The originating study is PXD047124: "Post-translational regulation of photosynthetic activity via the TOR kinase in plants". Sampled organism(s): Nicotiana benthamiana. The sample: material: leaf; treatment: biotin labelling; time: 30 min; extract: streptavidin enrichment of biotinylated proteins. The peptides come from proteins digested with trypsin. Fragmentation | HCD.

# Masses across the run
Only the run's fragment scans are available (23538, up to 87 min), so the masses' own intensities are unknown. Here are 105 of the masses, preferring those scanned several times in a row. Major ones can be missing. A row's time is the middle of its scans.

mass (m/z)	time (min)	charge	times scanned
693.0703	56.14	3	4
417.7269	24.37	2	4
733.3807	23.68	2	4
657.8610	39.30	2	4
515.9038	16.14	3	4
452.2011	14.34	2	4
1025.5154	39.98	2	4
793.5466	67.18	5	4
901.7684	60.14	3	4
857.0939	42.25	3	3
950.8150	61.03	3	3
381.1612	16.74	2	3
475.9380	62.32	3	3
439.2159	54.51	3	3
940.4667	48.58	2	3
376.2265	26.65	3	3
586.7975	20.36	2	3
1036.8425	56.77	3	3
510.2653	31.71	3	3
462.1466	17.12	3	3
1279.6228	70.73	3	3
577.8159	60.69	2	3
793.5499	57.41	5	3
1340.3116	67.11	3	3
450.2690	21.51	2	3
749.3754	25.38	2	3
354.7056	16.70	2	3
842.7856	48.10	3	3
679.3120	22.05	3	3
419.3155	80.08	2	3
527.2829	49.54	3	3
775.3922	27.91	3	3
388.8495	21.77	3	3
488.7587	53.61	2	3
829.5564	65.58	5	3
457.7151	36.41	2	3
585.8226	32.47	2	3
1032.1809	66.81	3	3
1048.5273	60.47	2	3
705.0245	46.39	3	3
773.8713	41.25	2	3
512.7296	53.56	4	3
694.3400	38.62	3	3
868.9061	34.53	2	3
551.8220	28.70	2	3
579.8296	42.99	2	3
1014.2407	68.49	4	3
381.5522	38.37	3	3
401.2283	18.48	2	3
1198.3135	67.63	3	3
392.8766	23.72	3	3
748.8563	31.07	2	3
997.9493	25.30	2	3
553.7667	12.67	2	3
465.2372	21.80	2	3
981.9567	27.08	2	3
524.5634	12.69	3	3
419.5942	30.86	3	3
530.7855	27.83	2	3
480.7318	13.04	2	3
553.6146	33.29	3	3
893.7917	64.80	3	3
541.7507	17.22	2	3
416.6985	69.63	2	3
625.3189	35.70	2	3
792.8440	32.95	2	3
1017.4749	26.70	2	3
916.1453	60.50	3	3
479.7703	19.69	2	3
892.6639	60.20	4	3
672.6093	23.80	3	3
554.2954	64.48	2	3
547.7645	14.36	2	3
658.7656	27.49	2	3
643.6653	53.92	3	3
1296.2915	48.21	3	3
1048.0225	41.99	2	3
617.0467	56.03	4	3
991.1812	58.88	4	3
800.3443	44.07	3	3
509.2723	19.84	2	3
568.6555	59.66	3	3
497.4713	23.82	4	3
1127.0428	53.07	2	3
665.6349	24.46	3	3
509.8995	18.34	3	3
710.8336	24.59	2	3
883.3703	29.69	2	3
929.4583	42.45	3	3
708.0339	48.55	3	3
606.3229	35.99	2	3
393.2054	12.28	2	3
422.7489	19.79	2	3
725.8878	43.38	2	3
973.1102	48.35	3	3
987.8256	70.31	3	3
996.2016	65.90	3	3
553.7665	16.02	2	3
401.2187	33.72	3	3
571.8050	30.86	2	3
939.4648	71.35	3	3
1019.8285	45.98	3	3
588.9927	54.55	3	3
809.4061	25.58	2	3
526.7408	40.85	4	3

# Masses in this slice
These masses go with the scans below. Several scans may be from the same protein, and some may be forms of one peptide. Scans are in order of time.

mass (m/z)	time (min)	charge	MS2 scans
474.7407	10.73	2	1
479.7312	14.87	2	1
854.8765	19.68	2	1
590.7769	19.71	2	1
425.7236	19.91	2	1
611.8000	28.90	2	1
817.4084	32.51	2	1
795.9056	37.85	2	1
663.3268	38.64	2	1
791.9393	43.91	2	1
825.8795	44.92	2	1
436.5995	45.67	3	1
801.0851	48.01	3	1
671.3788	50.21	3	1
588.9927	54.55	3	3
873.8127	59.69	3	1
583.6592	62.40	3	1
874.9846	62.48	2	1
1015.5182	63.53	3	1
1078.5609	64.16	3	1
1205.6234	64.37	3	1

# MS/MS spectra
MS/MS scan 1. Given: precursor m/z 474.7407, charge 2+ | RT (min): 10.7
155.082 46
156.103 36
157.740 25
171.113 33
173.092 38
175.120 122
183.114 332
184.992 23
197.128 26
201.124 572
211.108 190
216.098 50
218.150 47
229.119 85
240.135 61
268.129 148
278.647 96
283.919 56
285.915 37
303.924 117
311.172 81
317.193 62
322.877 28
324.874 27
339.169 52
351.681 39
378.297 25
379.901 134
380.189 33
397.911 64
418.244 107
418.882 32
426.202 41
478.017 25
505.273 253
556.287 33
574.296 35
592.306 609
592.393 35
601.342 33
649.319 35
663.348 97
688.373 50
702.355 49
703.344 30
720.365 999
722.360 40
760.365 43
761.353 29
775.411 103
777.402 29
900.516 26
Ranking:
  EVGASSTAAR (prob. 99%)
Source protein: Uncharacterized protein LOC104235495 (LOC104235495, A0A1U7XM61, Nicotiana sylvestris)
Assigned peaks: internal TA-H2O 155.082, internal TA 173.092, y(1) 175.120, a(2) 201.124, b(2)-H2O 211.108, internal GAS 216.098, b(2) 229.119, b(3)-H2O 268.129, y(3) 317.193, b(4)-H2O 339.169, y(8)-H2O 2+ 351.681, y(4) 418.244, b(5)-H2O 426.202, y(5) 505.273, y(6)-H2O 574.296, y(6) 592.306, y(7) 663.348, y(8)-H2O 702.355, y(8)-NH3 703.344, y(8) 720.365

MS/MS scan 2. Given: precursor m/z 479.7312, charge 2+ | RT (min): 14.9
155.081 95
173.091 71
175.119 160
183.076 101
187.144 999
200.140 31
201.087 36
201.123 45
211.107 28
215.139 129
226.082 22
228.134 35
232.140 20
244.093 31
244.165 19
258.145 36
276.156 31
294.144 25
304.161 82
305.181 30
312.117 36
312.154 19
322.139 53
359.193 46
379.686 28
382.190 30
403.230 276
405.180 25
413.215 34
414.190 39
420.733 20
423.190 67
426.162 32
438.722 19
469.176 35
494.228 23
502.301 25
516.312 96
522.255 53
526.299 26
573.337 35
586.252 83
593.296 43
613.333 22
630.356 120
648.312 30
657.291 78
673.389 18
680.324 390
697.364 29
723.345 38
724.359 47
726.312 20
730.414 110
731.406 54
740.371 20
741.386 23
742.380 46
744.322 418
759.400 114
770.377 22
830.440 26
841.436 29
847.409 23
Ranking:
  TLSAYM(ox)EK (prob. 99%)
Source protein: 6-phosphogluconate dehydrogenase, decarboxylating (LOC104224394, A0A1U7W6T5, Nicotiana sylvestris)
Assigned peaks: a(2) 187.144, b(2) 215.139, y(2)-H2O 258.145, y(2) 276.156, internal SAY 322.139, y(3)-CH4SO 359.193, y(3)-H2O 405.180, y(3) 423.190, internal SAYM(ox) 469.176, y(4)-CH4SO 522.255, y(4) 586.252, y(5)-CH4SO 593.296, y(5) 657.291, y(6)-CH4SO 680.324, y(6)-H2O 726.312, y(6) 744.322

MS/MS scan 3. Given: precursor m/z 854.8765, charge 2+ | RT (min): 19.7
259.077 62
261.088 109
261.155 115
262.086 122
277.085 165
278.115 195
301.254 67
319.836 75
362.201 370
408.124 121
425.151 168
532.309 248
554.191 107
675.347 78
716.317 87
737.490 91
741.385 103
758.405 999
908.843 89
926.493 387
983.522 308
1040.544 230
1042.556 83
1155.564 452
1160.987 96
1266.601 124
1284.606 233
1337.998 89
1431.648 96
Ranking:
  YNM(ox)EN(deam)GGPAPEGITNK (prob. 99%)
Source protein: Phosphoglucomutase, cytoplasmic (LOC107798006, A0AC58UKD0, Nicotiana tabacum)
Assigned peaks: internal M(ox)E-H2O 259.077, b(2)-NH3 261.088, y(2) 261.155, internal NM(ox) 262.086, internal M(ox)E 277.085, b(2) 278.115, y(3) 362.201, b(3)-NH3 408.124, b(3) 425.151, y(5) 532.309, b(4) 554.191, y(14) 2+ 716.317, y(7)-NH3 741.385, y(7) 758.405, y(9) 926.493, y(10) 983.522, y(11) 1040.544, y(12) 1155.564, y(13)-H2O 1266.601, y(13) 1284.606, y(14) 1431.648

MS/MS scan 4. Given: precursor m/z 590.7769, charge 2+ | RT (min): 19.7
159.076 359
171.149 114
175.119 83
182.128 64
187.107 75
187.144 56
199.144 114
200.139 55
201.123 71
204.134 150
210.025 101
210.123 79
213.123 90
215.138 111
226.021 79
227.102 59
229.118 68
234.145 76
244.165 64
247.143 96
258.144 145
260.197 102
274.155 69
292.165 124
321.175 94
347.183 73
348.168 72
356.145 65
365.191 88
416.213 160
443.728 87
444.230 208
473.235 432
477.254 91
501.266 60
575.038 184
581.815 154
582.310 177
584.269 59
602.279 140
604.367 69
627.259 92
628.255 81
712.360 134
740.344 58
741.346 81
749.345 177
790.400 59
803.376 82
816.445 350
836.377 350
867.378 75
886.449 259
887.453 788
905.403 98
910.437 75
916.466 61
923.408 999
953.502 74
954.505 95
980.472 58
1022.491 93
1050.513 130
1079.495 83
Ranking:
  TGVSSFEGPDGK (prob. 99%)
Source protein: a variant or close relative of Phosphoglucomutase, cytoplasmic (LOC107798006, A0AC58UKD0, Nicotiana tabacum)
Assigned peaks: b(2) 159.076, y(2)-NH3 187.107, y(2) 204.134, b(3) 258.144, y(4) 416.213, y(5) 473.235, y(6)-H2O 584.269, y(6) 602.279, y(7) 749.345, y(8) 836.377, y(9)-H2O 905.403, y(9) 923.408, y(11) 1079.495

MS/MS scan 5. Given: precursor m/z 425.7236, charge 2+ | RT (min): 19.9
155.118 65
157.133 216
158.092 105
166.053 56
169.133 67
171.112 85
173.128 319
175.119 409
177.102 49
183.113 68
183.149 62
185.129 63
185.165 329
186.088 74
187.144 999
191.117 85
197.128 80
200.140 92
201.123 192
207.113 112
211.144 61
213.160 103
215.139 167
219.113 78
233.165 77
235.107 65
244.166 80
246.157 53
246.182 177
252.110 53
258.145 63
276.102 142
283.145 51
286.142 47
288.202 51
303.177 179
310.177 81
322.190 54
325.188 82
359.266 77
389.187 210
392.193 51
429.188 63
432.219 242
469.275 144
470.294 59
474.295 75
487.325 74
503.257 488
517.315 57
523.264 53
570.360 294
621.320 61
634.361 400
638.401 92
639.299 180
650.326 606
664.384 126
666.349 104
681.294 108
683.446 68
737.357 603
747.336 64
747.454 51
Ranking:
  LSFAEGAR (prob. 99%)
Source protein: Uncharacterized protein LOC104223588 (LOC104223588, A0A1U7W419, Nicotiana sylvestris)
Assigned peaks: y(1)-NH3 158.092, a(2) 173.128, y(1) 175.119, b(2)-H2O 183.113, b(2) 201.123, y(2) 246.157, y(3) 303.177, y(4) 432.219, y(5) 503.257, y(6) 650.326, y(7) 737.357

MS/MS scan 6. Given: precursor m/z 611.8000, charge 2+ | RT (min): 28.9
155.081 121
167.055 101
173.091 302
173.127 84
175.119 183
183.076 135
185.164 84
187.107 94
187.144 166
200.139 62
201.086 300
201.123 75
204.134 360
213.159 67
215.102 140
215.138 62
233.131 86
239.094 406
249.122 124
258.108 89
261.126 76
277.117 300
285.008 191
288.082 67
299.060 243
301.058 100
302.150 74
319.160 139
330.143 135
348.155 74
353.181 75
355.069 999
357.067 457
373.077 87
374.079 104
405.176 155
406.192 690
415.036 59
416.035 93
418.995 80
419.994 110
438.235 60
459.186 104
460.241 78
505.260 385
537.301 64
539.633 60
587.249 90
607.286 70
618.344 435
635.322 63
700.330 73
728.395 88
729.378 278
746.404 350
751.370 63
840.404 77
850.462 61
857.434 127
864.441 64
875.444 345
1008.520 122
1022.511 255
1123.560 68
Ranking:
  EAFEQLVSDGK (prob. 99%)
Source protein: ATP citrate synthase (LOC104238819, A0A1U7XHS1, Nicotiana sylvestris)
Assigned peaks: a(2) 173.091, b(2)-H2O 183.076, internal LV-CO 185.164, y(2)-NH3 187.107, b(2) 201.086, y(2) 204.134, internal LV 213.159, internal FE-CO 249.122, internal EQ 258.108, internal FE 277.117, y(3) 319.160, b(3)-H2O 330.143, b(3) 348.155, internal FEQ 405.176, y(4) 406.192, b(4)-H2O 459.186, y(5) 505.260, b(5)-H2O 587.249, y(6) 618.344, b(6)-H2O 700.330, y(7)-H2O 728.395, y(7)-NH3 729.378, y(7) 746.404, y(8)-H2O 857.434, y(8) 875.444, y(9) 1022.511
Likely also present: VDASAEIVFSGK, charge 2, m/z 611.82; its peaks: b(2) 215.102, y(4) 438.235, y(5) 537.301, y(8) 850.462, y(11) 1123.560

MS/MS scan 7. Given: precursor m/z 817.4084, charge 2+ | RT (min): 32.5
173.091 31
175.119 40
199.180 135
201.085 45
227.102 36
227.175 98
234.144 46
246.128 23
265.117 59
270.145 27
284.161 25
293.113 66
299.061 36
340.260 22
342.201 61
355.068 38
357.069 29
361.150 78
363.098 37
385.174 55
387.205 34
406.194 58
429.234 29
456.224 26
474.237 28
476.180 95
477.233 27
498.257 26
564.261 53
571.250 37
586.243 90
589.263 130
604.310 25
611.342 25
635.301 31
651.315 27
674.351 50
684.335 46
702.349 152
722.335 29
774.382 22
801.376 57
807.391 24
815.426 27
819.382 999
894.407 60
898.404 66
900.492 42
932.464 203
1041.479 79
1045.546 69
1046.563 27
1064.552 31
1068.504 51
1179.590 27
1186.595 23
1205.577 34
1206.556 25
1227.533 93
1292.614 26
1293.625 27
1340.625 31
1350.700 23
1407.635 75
Ranking:
  LLDSC(cam)LIPSASAGDSK (prob. 99%)
Source protein: 14-3-3-like protein B (O49995, Nicotiana tabacum)
Assigned peaks: a(2) 199.180, b(2) 227.175, y(2) 234.144, b(3) 342.201, internal DSC(cam) 363.098, internal C(cam)LI 387.205, y(4) 406.194, b(4) 429.234, internal SC(cam)LI 474.237, internal LDSC(cam) 476.180, y(5) 477.233, y(6) 564.261, b(5)-H2O 571.250, b(5) 589.263, y(7) 635.301, a(6) 674.351, b(6)-H2O 684.335, b(6) 702.349, y(8) 722.335, y(9)-H2O 801.376, b(7) 815.426, y(9) 819.382, y(10) 932.464, y(11) 1045.546, y(12) 1205.577, y(13) 1292.614, y(13) isotope 1293.625, y(14) 1407.635

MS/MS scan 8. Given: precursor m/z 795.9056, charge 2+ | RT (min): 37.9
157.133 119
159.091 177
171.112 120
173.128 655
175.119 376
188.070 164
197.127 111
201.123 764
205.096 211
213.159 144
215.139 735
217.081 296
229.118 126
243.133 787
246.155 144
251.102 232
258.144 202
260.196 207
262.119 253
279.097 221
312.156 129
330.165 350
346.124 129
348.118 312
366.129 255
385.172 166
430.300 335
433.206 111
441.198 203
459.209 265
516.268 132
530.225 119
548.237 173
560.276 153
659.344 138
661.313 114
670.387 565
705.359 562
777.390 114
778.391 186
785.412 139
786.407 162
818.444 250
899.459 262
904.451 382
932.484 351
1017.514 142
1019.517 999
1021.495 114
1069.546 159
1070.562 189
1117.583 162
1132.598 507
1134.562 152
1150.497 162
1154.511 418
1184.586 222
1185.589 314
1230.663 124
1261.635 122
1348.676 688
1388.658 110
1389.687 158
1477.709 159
Ranking:
  IESELSNIC(cam)DGILK (prob. 99%)
Source protein: 14-3-3-like protein B (O49995, Nicotiana tabacum)
Assigned peaks: a(2) 215.139, b(2) 243.133, y(2) 260.196, b(3)-H2O 312.156, b(3) 330.165, internal ESE 346.124, y(4) 430.300, b(4)-H2O 441.198, b(4) 459.209, y(6) 705.359, y(7) 818.444, y(8) 932.484, y(9) 1019.517, y(10) 1132.598, y(11) 1261.635, y(12) 1348.676, y(13) 1477.709

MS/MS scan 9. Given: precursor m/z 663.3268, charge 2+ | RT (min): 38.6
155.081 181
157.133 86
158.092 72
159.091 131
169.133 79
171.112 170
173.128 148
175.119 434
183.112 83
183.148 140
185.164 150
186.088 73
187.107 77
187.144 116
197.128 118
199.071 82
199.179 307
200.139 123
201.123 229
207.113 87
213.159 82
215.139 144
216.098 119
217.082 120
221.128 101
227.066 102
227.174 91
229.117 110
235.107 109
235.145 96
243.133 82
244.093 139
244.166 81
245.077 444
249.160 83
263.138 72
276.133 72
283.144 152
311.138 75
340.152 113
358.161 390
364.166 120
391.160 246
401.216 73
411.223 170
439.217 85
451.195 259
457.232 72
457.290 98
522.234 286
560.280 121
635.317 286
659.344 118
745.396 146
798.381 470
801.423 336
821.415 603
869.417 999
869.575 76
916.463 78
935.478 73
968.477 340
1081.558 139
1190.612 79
Ranking:
  EDLVAYLASGC(cam)K (prob. 99%)
Source protein: Glutamate--cysteine ligase, chloroplastic (GSH1, Q1W2L8, Nicotiana tabacum)
Assigned peaks: internal ASG 216.098, a(2) 217.082, b(2)-H2O 227.066, b(2) 245.077, b(3)-H2O 340.152, b(3) 358.161, y(3) 364.166, b(4)-H2O 439.217, y(4) 451.195, b(4) 457.232, y(5) 522.234, y(6) 635.317, y(7) 798.381, y(8) 869.417, y(9) 968.477

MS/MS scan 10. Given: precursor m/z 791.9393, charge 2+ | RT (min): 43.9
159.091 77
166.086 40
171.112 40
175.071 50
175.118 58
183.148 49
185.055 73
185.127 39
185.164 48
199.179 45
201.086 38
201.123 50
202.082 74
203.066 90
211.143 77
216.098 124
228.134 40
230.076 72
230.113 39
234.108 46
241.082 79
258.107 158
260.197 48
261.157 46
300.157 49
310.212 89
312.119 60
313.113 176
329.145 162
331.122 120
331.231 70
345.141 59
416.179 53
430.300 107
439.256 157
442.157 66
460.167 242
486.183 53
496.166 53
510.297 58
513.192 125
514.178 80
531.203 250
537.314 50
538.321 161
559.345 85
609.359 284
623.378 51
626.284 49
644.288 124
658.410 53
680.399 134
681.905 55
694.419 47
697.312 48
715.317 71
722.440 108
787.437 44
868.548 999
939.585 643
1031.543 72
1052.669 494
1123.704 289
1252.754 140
Ranking:
  DSQEALAPLVEVAIK (prob. 50%)
  DSQEALAPLVEVALK (prob. 50%)
Source protein: Phosphoglucomutase, cytoplasmic (LOC107798006, A0AC58UKD0, Nicotiana tabacum)
Assigned peaks (top candidate): internal VA 171.112, a(2) 175.071, internal PL-CO 183.148, b(2)-H2O 185.055, internal AL 185.127, internal EA 201.086, b(2) 203.066, internal PL 211.143, internal SQ 216.098, internal QE-CO 230.113, internal QE 258.107, y(2) 260.197, internal EVA 300.157, internal PLV 310.212, b(3)-H2O 313.113, internal QEA 329.145, b(3) 331.122, y(3) 331.231, internal SQE 345.141, internal SQEA 416.179, y(4) 430.300, internal PLVE 439.256, b(4)-H2O 442.157, b(4) 460.167, b(5)-H2O 513.192, b(5)-NH3 514.178, b(5) 531.203, internal PLVEV 538.321, y(5) 559.345, internal PLVEVA 609.359, b(6) 644.288, y(6) 658.410, y(13)-H2O 2+ 681.905, b(7)-H2O 697.312, b(7) 715.317, y(8) 868.548, y(9) 939.585, y(10) 1052.669, y(11) 1123.704, y(12) 1252.754

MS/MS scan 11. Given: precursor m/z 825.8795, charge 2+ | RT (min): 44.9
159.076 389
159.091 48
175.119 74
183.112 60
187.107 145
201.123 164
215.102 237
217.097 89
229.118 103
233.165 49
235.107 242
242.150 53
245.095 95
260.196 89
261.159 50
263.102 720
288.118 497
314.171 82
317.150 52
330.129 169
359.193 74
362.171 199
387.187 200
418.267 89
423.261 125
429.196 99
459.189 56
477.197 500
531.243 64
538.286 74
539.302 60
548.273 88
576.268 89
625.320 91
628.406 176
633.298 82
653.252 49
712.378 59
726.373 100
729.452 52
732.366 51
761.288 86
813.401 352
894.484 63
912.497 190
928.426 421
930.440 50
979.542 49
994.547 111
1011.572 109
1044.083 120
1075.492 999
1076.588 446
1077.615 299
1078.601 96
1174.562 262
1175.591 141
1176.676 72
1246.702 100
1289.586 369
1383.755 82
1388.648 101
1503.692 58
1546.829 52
Ranking:
  FDVDVFDSTSDYLK (prob. 99%)
Source protein: Phosphoglucomutase, cytoplasmic (LOC107798006, A0AC58UKD0, Nicotiana tabacum)
Assigned peaks: internal DV-CO 187.107, internal DV 215.102, a(2) 235.107, b(2)-H2O 245.095, y(2) 260.196, b(2) 263.102, internal VDV 314.171, internal DVD 330.129, b(3) 362.171, y(3) 423.261, internal DVDV 429.196, b(4)-H2O 459.189, b(4) 477.197, y(4) 538.286, a(5) 548.273, b(5) 576.268, y(5) 625.320, y(6) 726.373, y(7) 813.401, y(8) 928.426, y(9) 1075.492, y(10) 1174.562, y(11) 1289.586, y(12) 1388.648, y(13) 1503.692

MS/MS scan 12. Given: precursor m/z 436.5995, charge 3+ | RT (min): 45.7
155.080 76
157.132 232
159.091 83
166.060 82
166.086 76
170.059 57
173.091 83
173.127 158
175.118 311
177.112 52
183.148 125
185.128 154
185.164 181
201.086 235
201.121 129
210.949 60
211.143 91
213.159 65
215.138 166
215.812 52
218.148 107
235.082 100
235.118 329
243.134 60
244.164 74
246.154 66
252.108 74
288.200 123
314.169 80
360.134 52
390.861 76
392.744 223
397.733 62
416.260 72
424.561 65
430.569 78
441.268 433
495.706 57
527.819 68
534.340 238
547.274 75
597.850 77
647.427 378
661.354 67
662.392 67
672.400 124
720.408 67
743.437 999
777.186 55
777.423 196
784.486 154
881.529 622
Ranking:
  LAEIPHLFVLR (prob. 99%)
Source protein: Uncharacterized protein LOC104223588 (LOC104223588, A0A1U7W419, Nicotiana sylvestris)
Assigned peaks: a(2) 157.132, y(1) 175.118, b(2) 185.128, y(2) 288.200, b(3) 314.169, y(6) 2+ 392.744, y(7) 2+ 441.268, y(4) 534.340, y(10) 2+ 597.850, y(5) 647.427, b(6) 661.354, y(6) 784.486, y(7) 881.529

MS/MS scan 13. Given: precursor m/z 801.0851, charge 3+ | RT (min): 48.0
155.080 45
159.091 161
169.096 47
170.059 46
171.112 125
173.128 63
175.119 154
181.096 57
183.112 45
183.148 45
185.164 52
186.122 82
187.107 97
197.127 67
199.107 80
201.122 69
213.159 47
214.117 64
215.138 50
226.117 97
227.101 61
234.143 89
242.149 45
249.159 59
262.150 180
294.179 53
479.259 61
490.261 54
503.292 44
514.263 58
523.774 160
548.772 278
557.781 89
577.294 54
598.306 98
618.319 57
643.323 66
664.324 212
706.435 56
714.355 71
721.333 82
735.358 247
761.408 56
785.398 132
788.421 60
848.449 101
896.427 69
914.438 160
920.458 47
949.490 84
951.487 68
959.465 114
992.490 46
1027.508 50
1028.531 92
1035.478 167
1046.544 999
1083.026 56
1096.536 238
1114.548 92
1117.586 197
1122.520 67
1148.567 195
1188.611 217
Ranking:
  WTVQQAAELSVAAPTIASSLDSR (prob. 99%)
Source protein: 6-phosphogluconate dehydrogenase, decarboxylating (LOC104224394, A0A1U7W6T5, Nicotiana sylvestris)
Assigned peaks: W immonium 159.091, internal AP 169.096, internal VA 171.112, internal TV-CO 173.128, y(1) 175.119, internal PT-H2O 181.096, internal TV-H2O 183.112, internal SV 187.107, internal TI-H2O 197.127, internal PT 199.107, internal TV 201.122, internal TI 215.138, internal VAA 242.149, y(2) 262.150, y(4) 490.261, y(10) 2+ 523.774, y(5) 577.294, b(5) 643.323, y(6) 664.324, b(6) 714.355, y(7) 735.358, b(7) 785.398, y(8) 848.449, b(8)-H2O 896.427, b(8) 914.438, y(9) 949.490, b(9) 1027.508, y(10)-H2O 1028.531, y(10) 1046.544, b(10)-H2O 1096.536, b(10) 1114.548, y(11) 1117.586, y(12) 1188.611

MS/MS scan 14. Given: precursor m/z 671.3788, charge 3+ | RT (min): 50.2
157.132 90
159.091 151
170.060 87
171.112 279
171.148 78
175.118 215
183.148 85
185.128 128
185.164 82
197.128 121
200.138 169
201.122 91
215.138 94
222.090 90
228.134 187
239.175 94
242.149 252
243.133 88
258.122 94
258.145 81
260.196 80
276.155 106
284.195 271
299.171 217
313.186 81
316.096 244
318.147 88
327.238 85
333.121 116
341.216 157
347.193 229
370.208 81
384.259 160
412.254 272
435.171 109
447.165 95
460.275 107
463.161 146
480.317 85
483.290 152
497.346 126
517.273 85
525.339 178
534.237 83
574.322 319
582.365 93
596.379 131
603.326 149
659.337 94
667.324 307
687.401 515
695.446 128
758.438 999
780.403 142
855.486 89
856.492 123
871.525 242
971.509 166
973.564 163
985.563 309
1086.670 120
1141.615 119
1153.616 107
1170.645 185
Ranking:
  IGLAGLAVM(ox)GQNLALNIAEK (prob. 99%)
Source protein: 6-phosphogluconate dehydrogenase, decarboxylating (LOC104224394, A0A1U7W6T5, Nicotiana sylvestris)
Assigned peaks: internal LA-CO 157.132, b(2) 171.112, internal LA 185.128, internal NL-CO 200.138, internal NL 228.134, internal GLA 242.149, y(2)-H2O 258.145, y(2) 276.155, b(3) 284.195, internal NLA 299.171, internal AGLA 313.186, internal AVM(ox) 318.147, internal M(ox)GQ 333.121, internal LNI 341.216, y(3) 347.193, a(5) 384.259, b(5) 412.254, internal M(ox)GQN 447.165, y(4) 460.275, a(6) 497.346, b(6) 525.339, y(5) 574.322, b(7) 596.379, y(12) 2+ 659.337, y(6) 687.401, b(8) 695.446, y(7) 758.438, y(8) 871.525, y(9) 985.563, y(11)-NH3 1153.616, y(11) 1170.645

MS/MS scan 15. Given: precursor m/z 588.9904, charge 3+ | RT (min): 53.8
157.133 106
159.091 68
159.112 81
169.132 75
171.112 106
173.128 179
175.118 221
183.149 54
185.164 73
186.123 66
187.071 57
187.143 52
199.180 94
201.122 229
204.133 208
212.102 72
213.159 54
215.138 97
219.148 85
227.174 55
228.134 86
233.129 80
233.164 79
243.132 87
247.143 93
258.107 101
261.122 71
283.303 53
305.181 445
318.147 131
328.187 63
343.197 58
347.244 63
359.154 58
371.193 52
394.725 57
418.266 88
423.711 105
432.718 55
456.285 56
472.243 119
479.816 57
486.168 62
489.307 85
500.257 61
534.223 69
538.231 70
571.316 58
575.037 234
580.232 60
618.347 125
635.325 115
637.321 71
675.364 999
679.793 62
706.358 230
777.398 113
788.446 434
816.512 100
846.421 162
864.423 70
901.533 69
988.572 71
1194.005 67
Ranking:
  VAM(ox)IGFAASLLGEAITGK (prob. 99%)
Source protein: Photosystem II 22 kDa protein, chloroplastic (psbS1, Q2LAH0, Nicotiana benthamiana)
Assigned peaks: b(2) 171.112, y(2)-H2O 186.123, internal GE 187.071, internal IT-CO 187.143, internal LL-CO 199.180, y(4)-NH3 2+ 201.122, y(2) 204.133, internal IT 215.138, internal LL 227.174, internal GEA 258.107, y(3) 305.181, b(3) 318.147, internal AASL 343.197, internal LGEA 371.193, y(8) 2+ 394.725, y(4) 418.266, y(5) 489.307, y(6) 618.347, b(6) 635.325, y(7) 675.364, b(7) 706.358, b(8) 777.398, y(8) 788.446, b(9)-H2O 846.421, b(9) 864.423, y(9) 901.533, y(10) 988.572

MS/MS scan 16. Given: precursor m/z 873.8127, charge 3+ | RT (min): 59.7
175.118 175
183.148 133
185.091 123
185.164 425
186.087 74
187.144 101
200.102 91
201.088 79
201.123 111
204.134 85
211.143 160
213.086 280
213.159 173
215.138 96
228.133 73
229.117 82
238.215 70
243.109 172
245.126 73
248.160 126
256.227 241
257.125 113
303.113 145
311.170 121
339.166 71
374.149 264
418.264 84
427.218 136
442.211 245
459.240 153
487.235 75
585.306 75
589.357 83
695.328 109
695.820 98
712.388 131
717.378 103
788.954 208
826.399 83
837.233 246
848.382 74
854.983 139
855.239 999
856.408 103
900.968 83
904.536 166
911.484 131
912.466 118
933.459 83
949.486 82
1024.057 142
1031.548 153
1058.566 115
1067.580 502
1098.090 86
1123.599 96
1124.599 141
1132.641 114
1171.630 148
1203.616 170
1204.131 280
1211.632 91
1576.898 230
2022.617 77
Ranking:
  VIPDFPKPGIM(ox)FQDITTLLLDTK with an M+1 precursor (prob. 70%)
  VIPDFPKP(ox)GIMFQDITTLLLDTK with an M+1 precursor (prob. 20%)
Source protein: adenine phosphoribosyltransferase (LOC104235194, A0A1U7XJS6, Nicotiana sylvestris)
Assigned peaks (top candidate): a(2) 185.164, b(2) 213.159, y(2) 248.160, y(4)-NH3 459.240, y(5) 589.357, y(8) 904.536, y(16) 2+ 911.484, y(18) 2+ 1024.057, y(10) 1132.641

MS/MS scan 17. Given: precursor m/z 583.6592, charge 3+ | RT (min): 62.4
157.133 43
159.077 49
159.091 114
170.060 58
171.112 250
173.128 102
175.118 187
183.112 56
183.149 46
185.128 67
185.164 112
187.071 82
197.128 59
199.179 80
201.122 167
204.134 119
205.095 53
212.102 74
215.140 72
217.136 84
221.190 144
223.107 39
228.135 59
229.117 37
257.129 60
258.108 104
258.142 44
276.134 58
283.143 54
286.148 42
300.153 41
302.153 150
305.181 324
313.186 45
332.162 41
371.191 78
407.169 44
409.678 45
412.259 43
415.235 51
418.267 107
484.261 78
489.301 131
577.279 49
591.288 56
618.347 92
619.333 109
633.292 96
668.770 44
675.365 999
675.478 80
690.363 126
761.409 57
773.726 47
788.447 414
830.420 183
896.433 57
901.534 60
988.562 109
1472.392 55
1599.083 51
Against scan 15, the neutral mass is about 15.99 Da lighter. Recurring here: scan 15's y(3), y(4), y(5), y(6), y(7), y(8), y(9) and y(10). Shifted by that mass: scan 15's b(3) to 302.153, b(6) to 619.333, b(7) to 690.363, b(8) to 761.409.
Ranking:
  VAMIGFAASLLGEAITGK (prob. 99%)
Source protein: Photosystem II 22 kDa protein, chloroplastic (psbS1, Q2LAH0, Nicotiana benthamiana)
Assigned peaks: internal AI-CO 157.133, internal AS 159.077, b(2) 171.112, internal AI 185.128, internal GE 187.071, internal IT-H2O 197.128, y(4)-NH3 2+ 201.122, y(2) 204.134, internal GF 205.095, internal IT 215.140, internal GEA 258.108, internal GFA 276.134, internal LGE 300.153, b(3) 302.153, y(3) 305.181, internal LGEA 371.191, b(4) 415.235, y(4) 418.267, y(5) 489.301, y(6) 618.347, b(6) 619.333, y(7) 675.365, b(7) 690.363, b(8) 761.409, y(8) 788.447, b(9)-H2O 830.420, y(9) 901.534, y(10) 988.562

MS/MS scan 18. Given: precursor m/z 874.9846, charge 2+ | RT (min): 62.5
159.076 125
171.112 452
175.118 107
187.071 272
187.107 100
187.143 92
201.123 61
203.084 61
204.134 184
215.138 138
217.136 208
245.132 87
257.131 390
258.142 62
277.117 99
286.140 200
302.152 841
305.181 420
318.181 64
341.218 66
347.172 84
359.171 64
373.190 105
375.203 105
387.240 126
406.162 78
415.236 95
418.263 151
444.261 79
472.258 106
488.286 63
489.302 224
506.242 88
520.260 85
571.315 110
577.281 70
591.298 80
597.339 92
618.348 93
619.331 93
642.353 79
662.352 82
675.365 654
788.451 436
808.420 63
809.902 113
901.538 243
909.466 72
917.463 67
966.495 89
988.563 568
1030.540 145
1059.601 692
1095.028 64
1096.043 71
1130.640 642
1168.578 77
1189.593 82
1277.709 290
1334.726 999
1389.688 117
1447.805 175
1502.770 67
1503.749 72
The same neutral mass as scan 17, at another charge and at about the same time. The peaks in common include that scan's y(3), y(4), y(5), y(6), y(7), y(8), y(9) and y(10).
Ranking:
  VAMIGFAASLLGEAITGK (prob. 99%)
Source protein: Photosystem II 22 kDa protein, chloroplastic (psbS1, Q2LAH0, Nicotiana benthamiana)
Assigned peaks: internal AS 159.076, b(2) 171.112, internal GE 187.071, y(2)-NH3 187.107, internal IT-CO 187.143, internal SL 201.123, internal AM 203.084, y(2) 204.134, internal IT 215.138, internal MI-CO 217.136, internal MI 245.132, b(3) 302.152, y(3) 305.181, internal IGF 318.181, internal GFAA 347.172, internal AMIG 373.190, a(4) 387.240, b(4) 415.236, y(4) 418.263, a(5) 444.261, b(5) 472.258, y(5) 489.302, y(6) 618.348, b(6) 619.331, y(7) 675.365, y(8) 788.451, y(9) 901.538, y(10) 988.563, y(11) 1059.601, y(12) 1130.640, y(13) 1277.709, y(14) 1334.726, y(15) 1447.805

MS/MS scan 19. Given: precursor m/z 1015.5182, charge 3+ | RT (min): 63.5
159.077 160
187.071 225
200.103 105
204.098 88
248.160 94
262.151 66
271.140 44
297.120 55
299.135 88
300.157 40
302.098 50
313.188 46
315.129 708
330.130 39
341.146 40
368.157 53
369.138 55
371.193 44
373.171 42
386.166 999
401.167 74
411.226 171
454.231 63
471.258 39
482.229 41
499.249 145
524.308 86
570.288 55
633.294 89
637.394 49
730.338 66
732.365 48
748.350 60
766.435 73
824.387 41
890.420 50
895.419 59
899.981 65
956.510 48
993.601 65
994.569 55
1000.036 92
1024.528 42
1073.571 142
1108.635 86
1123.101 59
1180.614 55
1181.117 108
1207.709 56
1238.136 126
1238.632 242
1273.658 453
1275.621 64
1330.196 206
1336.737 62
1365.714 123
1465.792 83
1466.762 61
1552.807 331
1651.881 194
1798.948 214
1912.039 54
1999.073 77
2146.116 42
Ranking:
  DAQAIADDVFSLFVSEEVDKVELLYTK (prob. 99%)
Source protein: ATP synthase gamma chain, chloroplastic (ATPC, P29790, Nicotiana tabacum)
Assigned peaks: a(2) 159.077, b(2) 187.071, internal AQ 200.103, y(2) 248.160, internal AQA 271.140, b(3)-H2O 297.120, internal IAD 300.157, internal ADD 302.098, internal QAI 313.188, b(3) 315.129, internal DDV 330.130, b(4)-H2O 368.157, b(4)-NH3 369.138, internal AIAD 371.193, b(4) 386.166, internal ADDV 401.167, y(3) 411.226, a(5) 471.258, b(5)-NH3 482.229, b(5) 499.249, y(4) 524.308, b(6) 570.288, y(5) 637.394, y(6) 766.435, y(15) 2+ 899.981, y(16) 2+ 956.510, y(8) 993.601, y(17) 2+ 1000.036, y(18) 2+ 1073.571, y(9) 1108.635, y(19) 2+ 1123.101, y(20) 2+ 1180.614, y(20) 2+ isotope 1181.117, y(10) 1207.709, y(21) 2+ 1238.136, y(21) 2+ isotope 1238.632, y(22) 2+ 1273.658, y(23) 2+ 1330.196, y(11) 1336.737, y(24) 2+ 1365.714, y(12) 1465.792, y(13) 1552.807, y(14) 1651.881, y(15) 1798.948, y(16) 1912.039, y(17) 1999.073, y(18) 2146.116

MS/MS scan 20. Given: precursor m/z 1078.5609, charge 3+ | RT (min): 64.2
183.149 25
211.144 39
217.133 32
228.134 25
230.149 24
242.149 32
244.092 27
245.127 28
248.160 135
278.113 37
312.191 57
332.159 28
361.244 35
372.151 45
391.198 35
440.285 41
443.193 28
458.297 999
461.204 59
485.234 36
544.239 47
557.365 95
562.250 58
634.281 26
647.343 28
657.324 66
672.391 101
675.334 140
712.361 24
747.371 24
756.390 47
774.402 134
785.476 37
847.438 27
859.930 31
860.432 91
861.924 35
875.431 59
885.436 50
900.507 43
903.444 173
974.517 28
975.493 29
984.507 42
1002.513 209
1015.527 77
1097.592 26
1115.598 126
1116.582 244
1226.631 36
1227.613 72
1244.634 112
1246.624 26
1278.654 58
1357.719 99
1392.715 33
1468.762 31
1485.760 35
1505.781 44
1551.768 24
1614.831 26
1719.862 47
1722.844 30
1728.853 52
Ranking:
  PFSETLVEVLYNINEQLQTDDIDVPLTK (prob. 90%)
Source protein: ATP synthase gamma chain, chloroplastic (ATPC, P29790, Nicotiana tabacum)
Assigned peaks: internal PL-CO 183.149, internal PL 211.144, a(2) 217.133, internal NI 228.134, y(2)-H2O 230.149, internal QL 242.149, internal NE 244.092, b(2) 245.127, y(2) 248.160, internal YN 278.113, internal PLT 312.191, b(3) 332.159, y(3) 361.244, internal NEQ 372.151, internal LYN 391.198, y(4)-H2O 440.285, b(4)-H2O 443.193, y(4) 458.297, b(4) 461.204, internal INEQ 485.234, b(5)-H2O 544.239, y(5) 557.365, b(5) 562.250, a(6) 647.343, b(6)-H2O 657.324, y(6) 672.391, b(6) 675.334, b(7)-H2O 756.390, b(7) 774.402, y(7) 785.476, b(8)-H2O 885.436, y(8) 900.507, b(8) 903.444, a(9) 974.517, b(9)-H2O 984.507, b(9) 1002.513, y(9) 1015.527, b(10)-H2O 1097.592, b(10) 1115.598, y(10) 1116.582, y(11)-H2O 1226.631, y(11)-NH3 1227.613, y(11) 1244.634, b(11) 1278.654, y(12) 1357.719, y(13)-NH3 1468.762, b(13) 1505.781, y(14) 1614.831, y(15) 1728.853

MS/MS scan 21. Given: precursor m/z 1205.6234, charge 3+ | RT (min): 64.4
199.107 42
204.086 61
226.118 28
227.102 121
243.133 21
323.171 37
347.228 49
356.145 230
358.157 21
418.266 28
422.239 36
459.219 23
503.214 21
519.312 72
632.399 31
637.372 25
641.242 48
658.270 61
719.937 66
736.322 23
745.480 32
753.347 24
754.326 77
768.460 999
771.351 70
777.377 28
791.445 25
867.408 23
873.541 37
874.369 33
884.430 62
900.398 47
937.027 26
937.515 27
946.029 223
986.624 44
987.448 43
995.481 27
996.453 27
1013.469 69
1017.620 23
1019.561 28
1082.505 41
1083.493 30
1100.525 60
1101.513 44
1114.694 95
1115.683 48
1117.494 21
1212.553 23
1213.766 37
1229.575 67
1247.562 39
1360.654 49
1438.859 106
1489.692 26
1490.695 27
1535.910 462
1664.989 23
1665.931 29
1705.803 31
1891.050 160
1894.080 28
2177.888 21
Ranking:
  IDNADELLESFLESFPEEPPQVQLQLLTATVK with an M+1 precursor (prob. 99%)
Source protein: Beta-adaptin-like protein (LOC107832035, A0A1S4DPH0, Nicotiana tabacum)
Assigned peaks: internal PE-CO 199.107, internal PQ 226.118, internal PE 227.102, internal EL 243.133, internal PPQ 323.171, y(3) 347.228, internal PEE 356.145, y(4) 418.266, internal PPQV 422.239, internal FPEE 503.214, y(5) 519.312, y(6) 632.399, b(6)-NH3 641.242, b(6) 658.270, y(13) 2+ 719.937, y(7) 745.480, b(7)-H2O 753.347, b(7)-NH3 754.326, y(14) 2+ 768.460, b(7) 771.351, b(8)-NH3 867.408, y(8) 873.541, b(8) 884.430, y(17)-H2O 2+ 937.027, y(17)-NH3 2+ 937.515, y(17) 2+ 946.029, y(9) 986.624, b(9)-H2O 995.481, b(9)-NH3 996.453, b(9) 1013.469, y(18) 2+ 1019.561, b(10)-H2O 1082.505, b(10)-NH3 1083.493, b(10) 1100.525, y(10) 1114.694, y(11) 1213.766, b(11)-H2O 1229.575, b(11) 1247.562, b(12) 1360.654, y(13) 1438.859, b(13) 1489.692, b(13) isotope 1490.695, y(14) 1535.910, b(15)-H2O 1705.803, y(17) 1891.050

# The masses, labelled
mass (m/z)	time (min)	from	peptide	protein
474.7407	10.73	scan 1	EVGASSTAAR	Uncharacterized protein LOC104235495 (A0A1U7XM61)
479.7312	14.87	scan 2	TLSAYM(ox)EK	6-phosphogluconate dehydrogenase, decarboxylating (A0A1U7W6T5)
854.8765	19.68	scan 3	YNM(ox)EN(deam)GGPAPEGITNK	Phosphoglucomutase, cytoplasmic (A0AC58UKD0)
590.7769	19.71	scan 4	TGVSSFEGPDGK	a variant or close relative of Phosphoglucomutase, cytoplasmic (A0AC58UKD0)
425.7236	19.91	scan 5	LSFAEGAR	Uncharacterized protein LOC104223588 (A0A1U7W419)
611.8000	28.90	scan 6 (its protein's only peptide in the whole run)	EAFEQLVSDGK	ATP citrate synthase (A0A1U7XHS1) (rests on one peptide)
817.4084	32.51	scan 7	LLDSC(cam)LIPSASAGDSK	14-3-3-like protein B (O49995)
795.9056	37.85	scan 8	IESELSNIC(cam)DGILK	14-3-3-like protein B (O49995)
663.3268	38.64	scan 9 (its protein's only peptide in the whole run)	EDLVAYLASGC(cam)K	GSH1 (rests on one peptide)
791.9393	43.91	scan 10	DSQEALAPLVEVAIK (I or L uncertain)	Phosphoglucomutase, cytoplasmic (A0AC58UKD0)
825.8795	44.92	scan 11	FDVDVFDSTSDYLK	Phosphoglucomutase, cytoplasmic (A0AC58UKD0)
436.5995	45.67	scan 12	LAEIPHLFVLR	Uncharacterized protein LOC104223588 (A0A1U7W419)
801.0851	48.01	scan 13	WTVQQAAELSVAAPTIASSLDSR	6-phosphogluconate dehydrogenase, decarboxylating (A0A1U7W6T5)
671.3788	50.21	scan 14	IGLAGLAVM(ox)GQNLALNIAEK	6-phosphogluconate dehydrogenase, decarboxylating (A0A1U7W6T5)
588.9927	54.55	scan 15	VAM(ox)IGFAASLLGEAITGK	psbS1
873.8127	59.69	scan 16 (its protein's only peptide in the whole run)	VIPDFPKPGIM(ox)FQDITTLLLDTK with an M+1 precursor (site uncertain)	adenine phosphoribosyltransferase (A0A1U7XJS6) (rests on one peptide)
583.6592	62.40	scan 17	VAMIGFAASLLGEAITGK	psbS1
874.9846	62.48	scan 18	VAMIGFAASLLGEAITGK	psbS1
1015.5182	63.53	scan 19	DAQAIADDVFSLFVSEEVDKVELLYTK	ATPC
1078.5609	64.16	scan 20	PFSETLVEVLYNINEQLQTDDIDVPLTK	ATPC
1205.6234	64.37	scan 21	IDNADELLESFLESFPEEPPQVQLQLLTATVK with an M+1 precursor	Beta-adaptin-like protein (A0A1S4DPH0)

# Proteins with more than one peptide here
- Scans 2, 13 and 14: 3 peptides of 6-phosphogluconate dehydrogenase, decarboxylating (LOC104224394, A0A1U7W6T5, Nicotiana sylvestris). These scans cover residues 7-26, 90-97 and 270-292 of its 485 residues.
- Scans 3, 4, 10 and 11: 4 peptides of Phosphoglucomutase, cytoplasmic (LOC107798006, A0AC58UKD0, Nicotiana tabacum) or of its close relatives.
- Scans 5 and 12: 2 peptides of Uncharacterized protein LOC104223588 (LOC104223588, A0A1U7W419, Nicotiana sylvestris). These scans cover residues 26-36 and 330-337 of its 361 residues.
- Scans 7 and 8: 2 peptides of 14-3-3-like protein B (O49995, Nicotiana tabacum). These scans cover residues 91-120 of its 255 residues.
- Scans 19 and 20: 2 peptides of ATP synthase gamma chain, chloroplastic (ATPC, P29790, Nicotiana tabacum). These scans cover residues 97-124 and 203-229 of its 377 residues.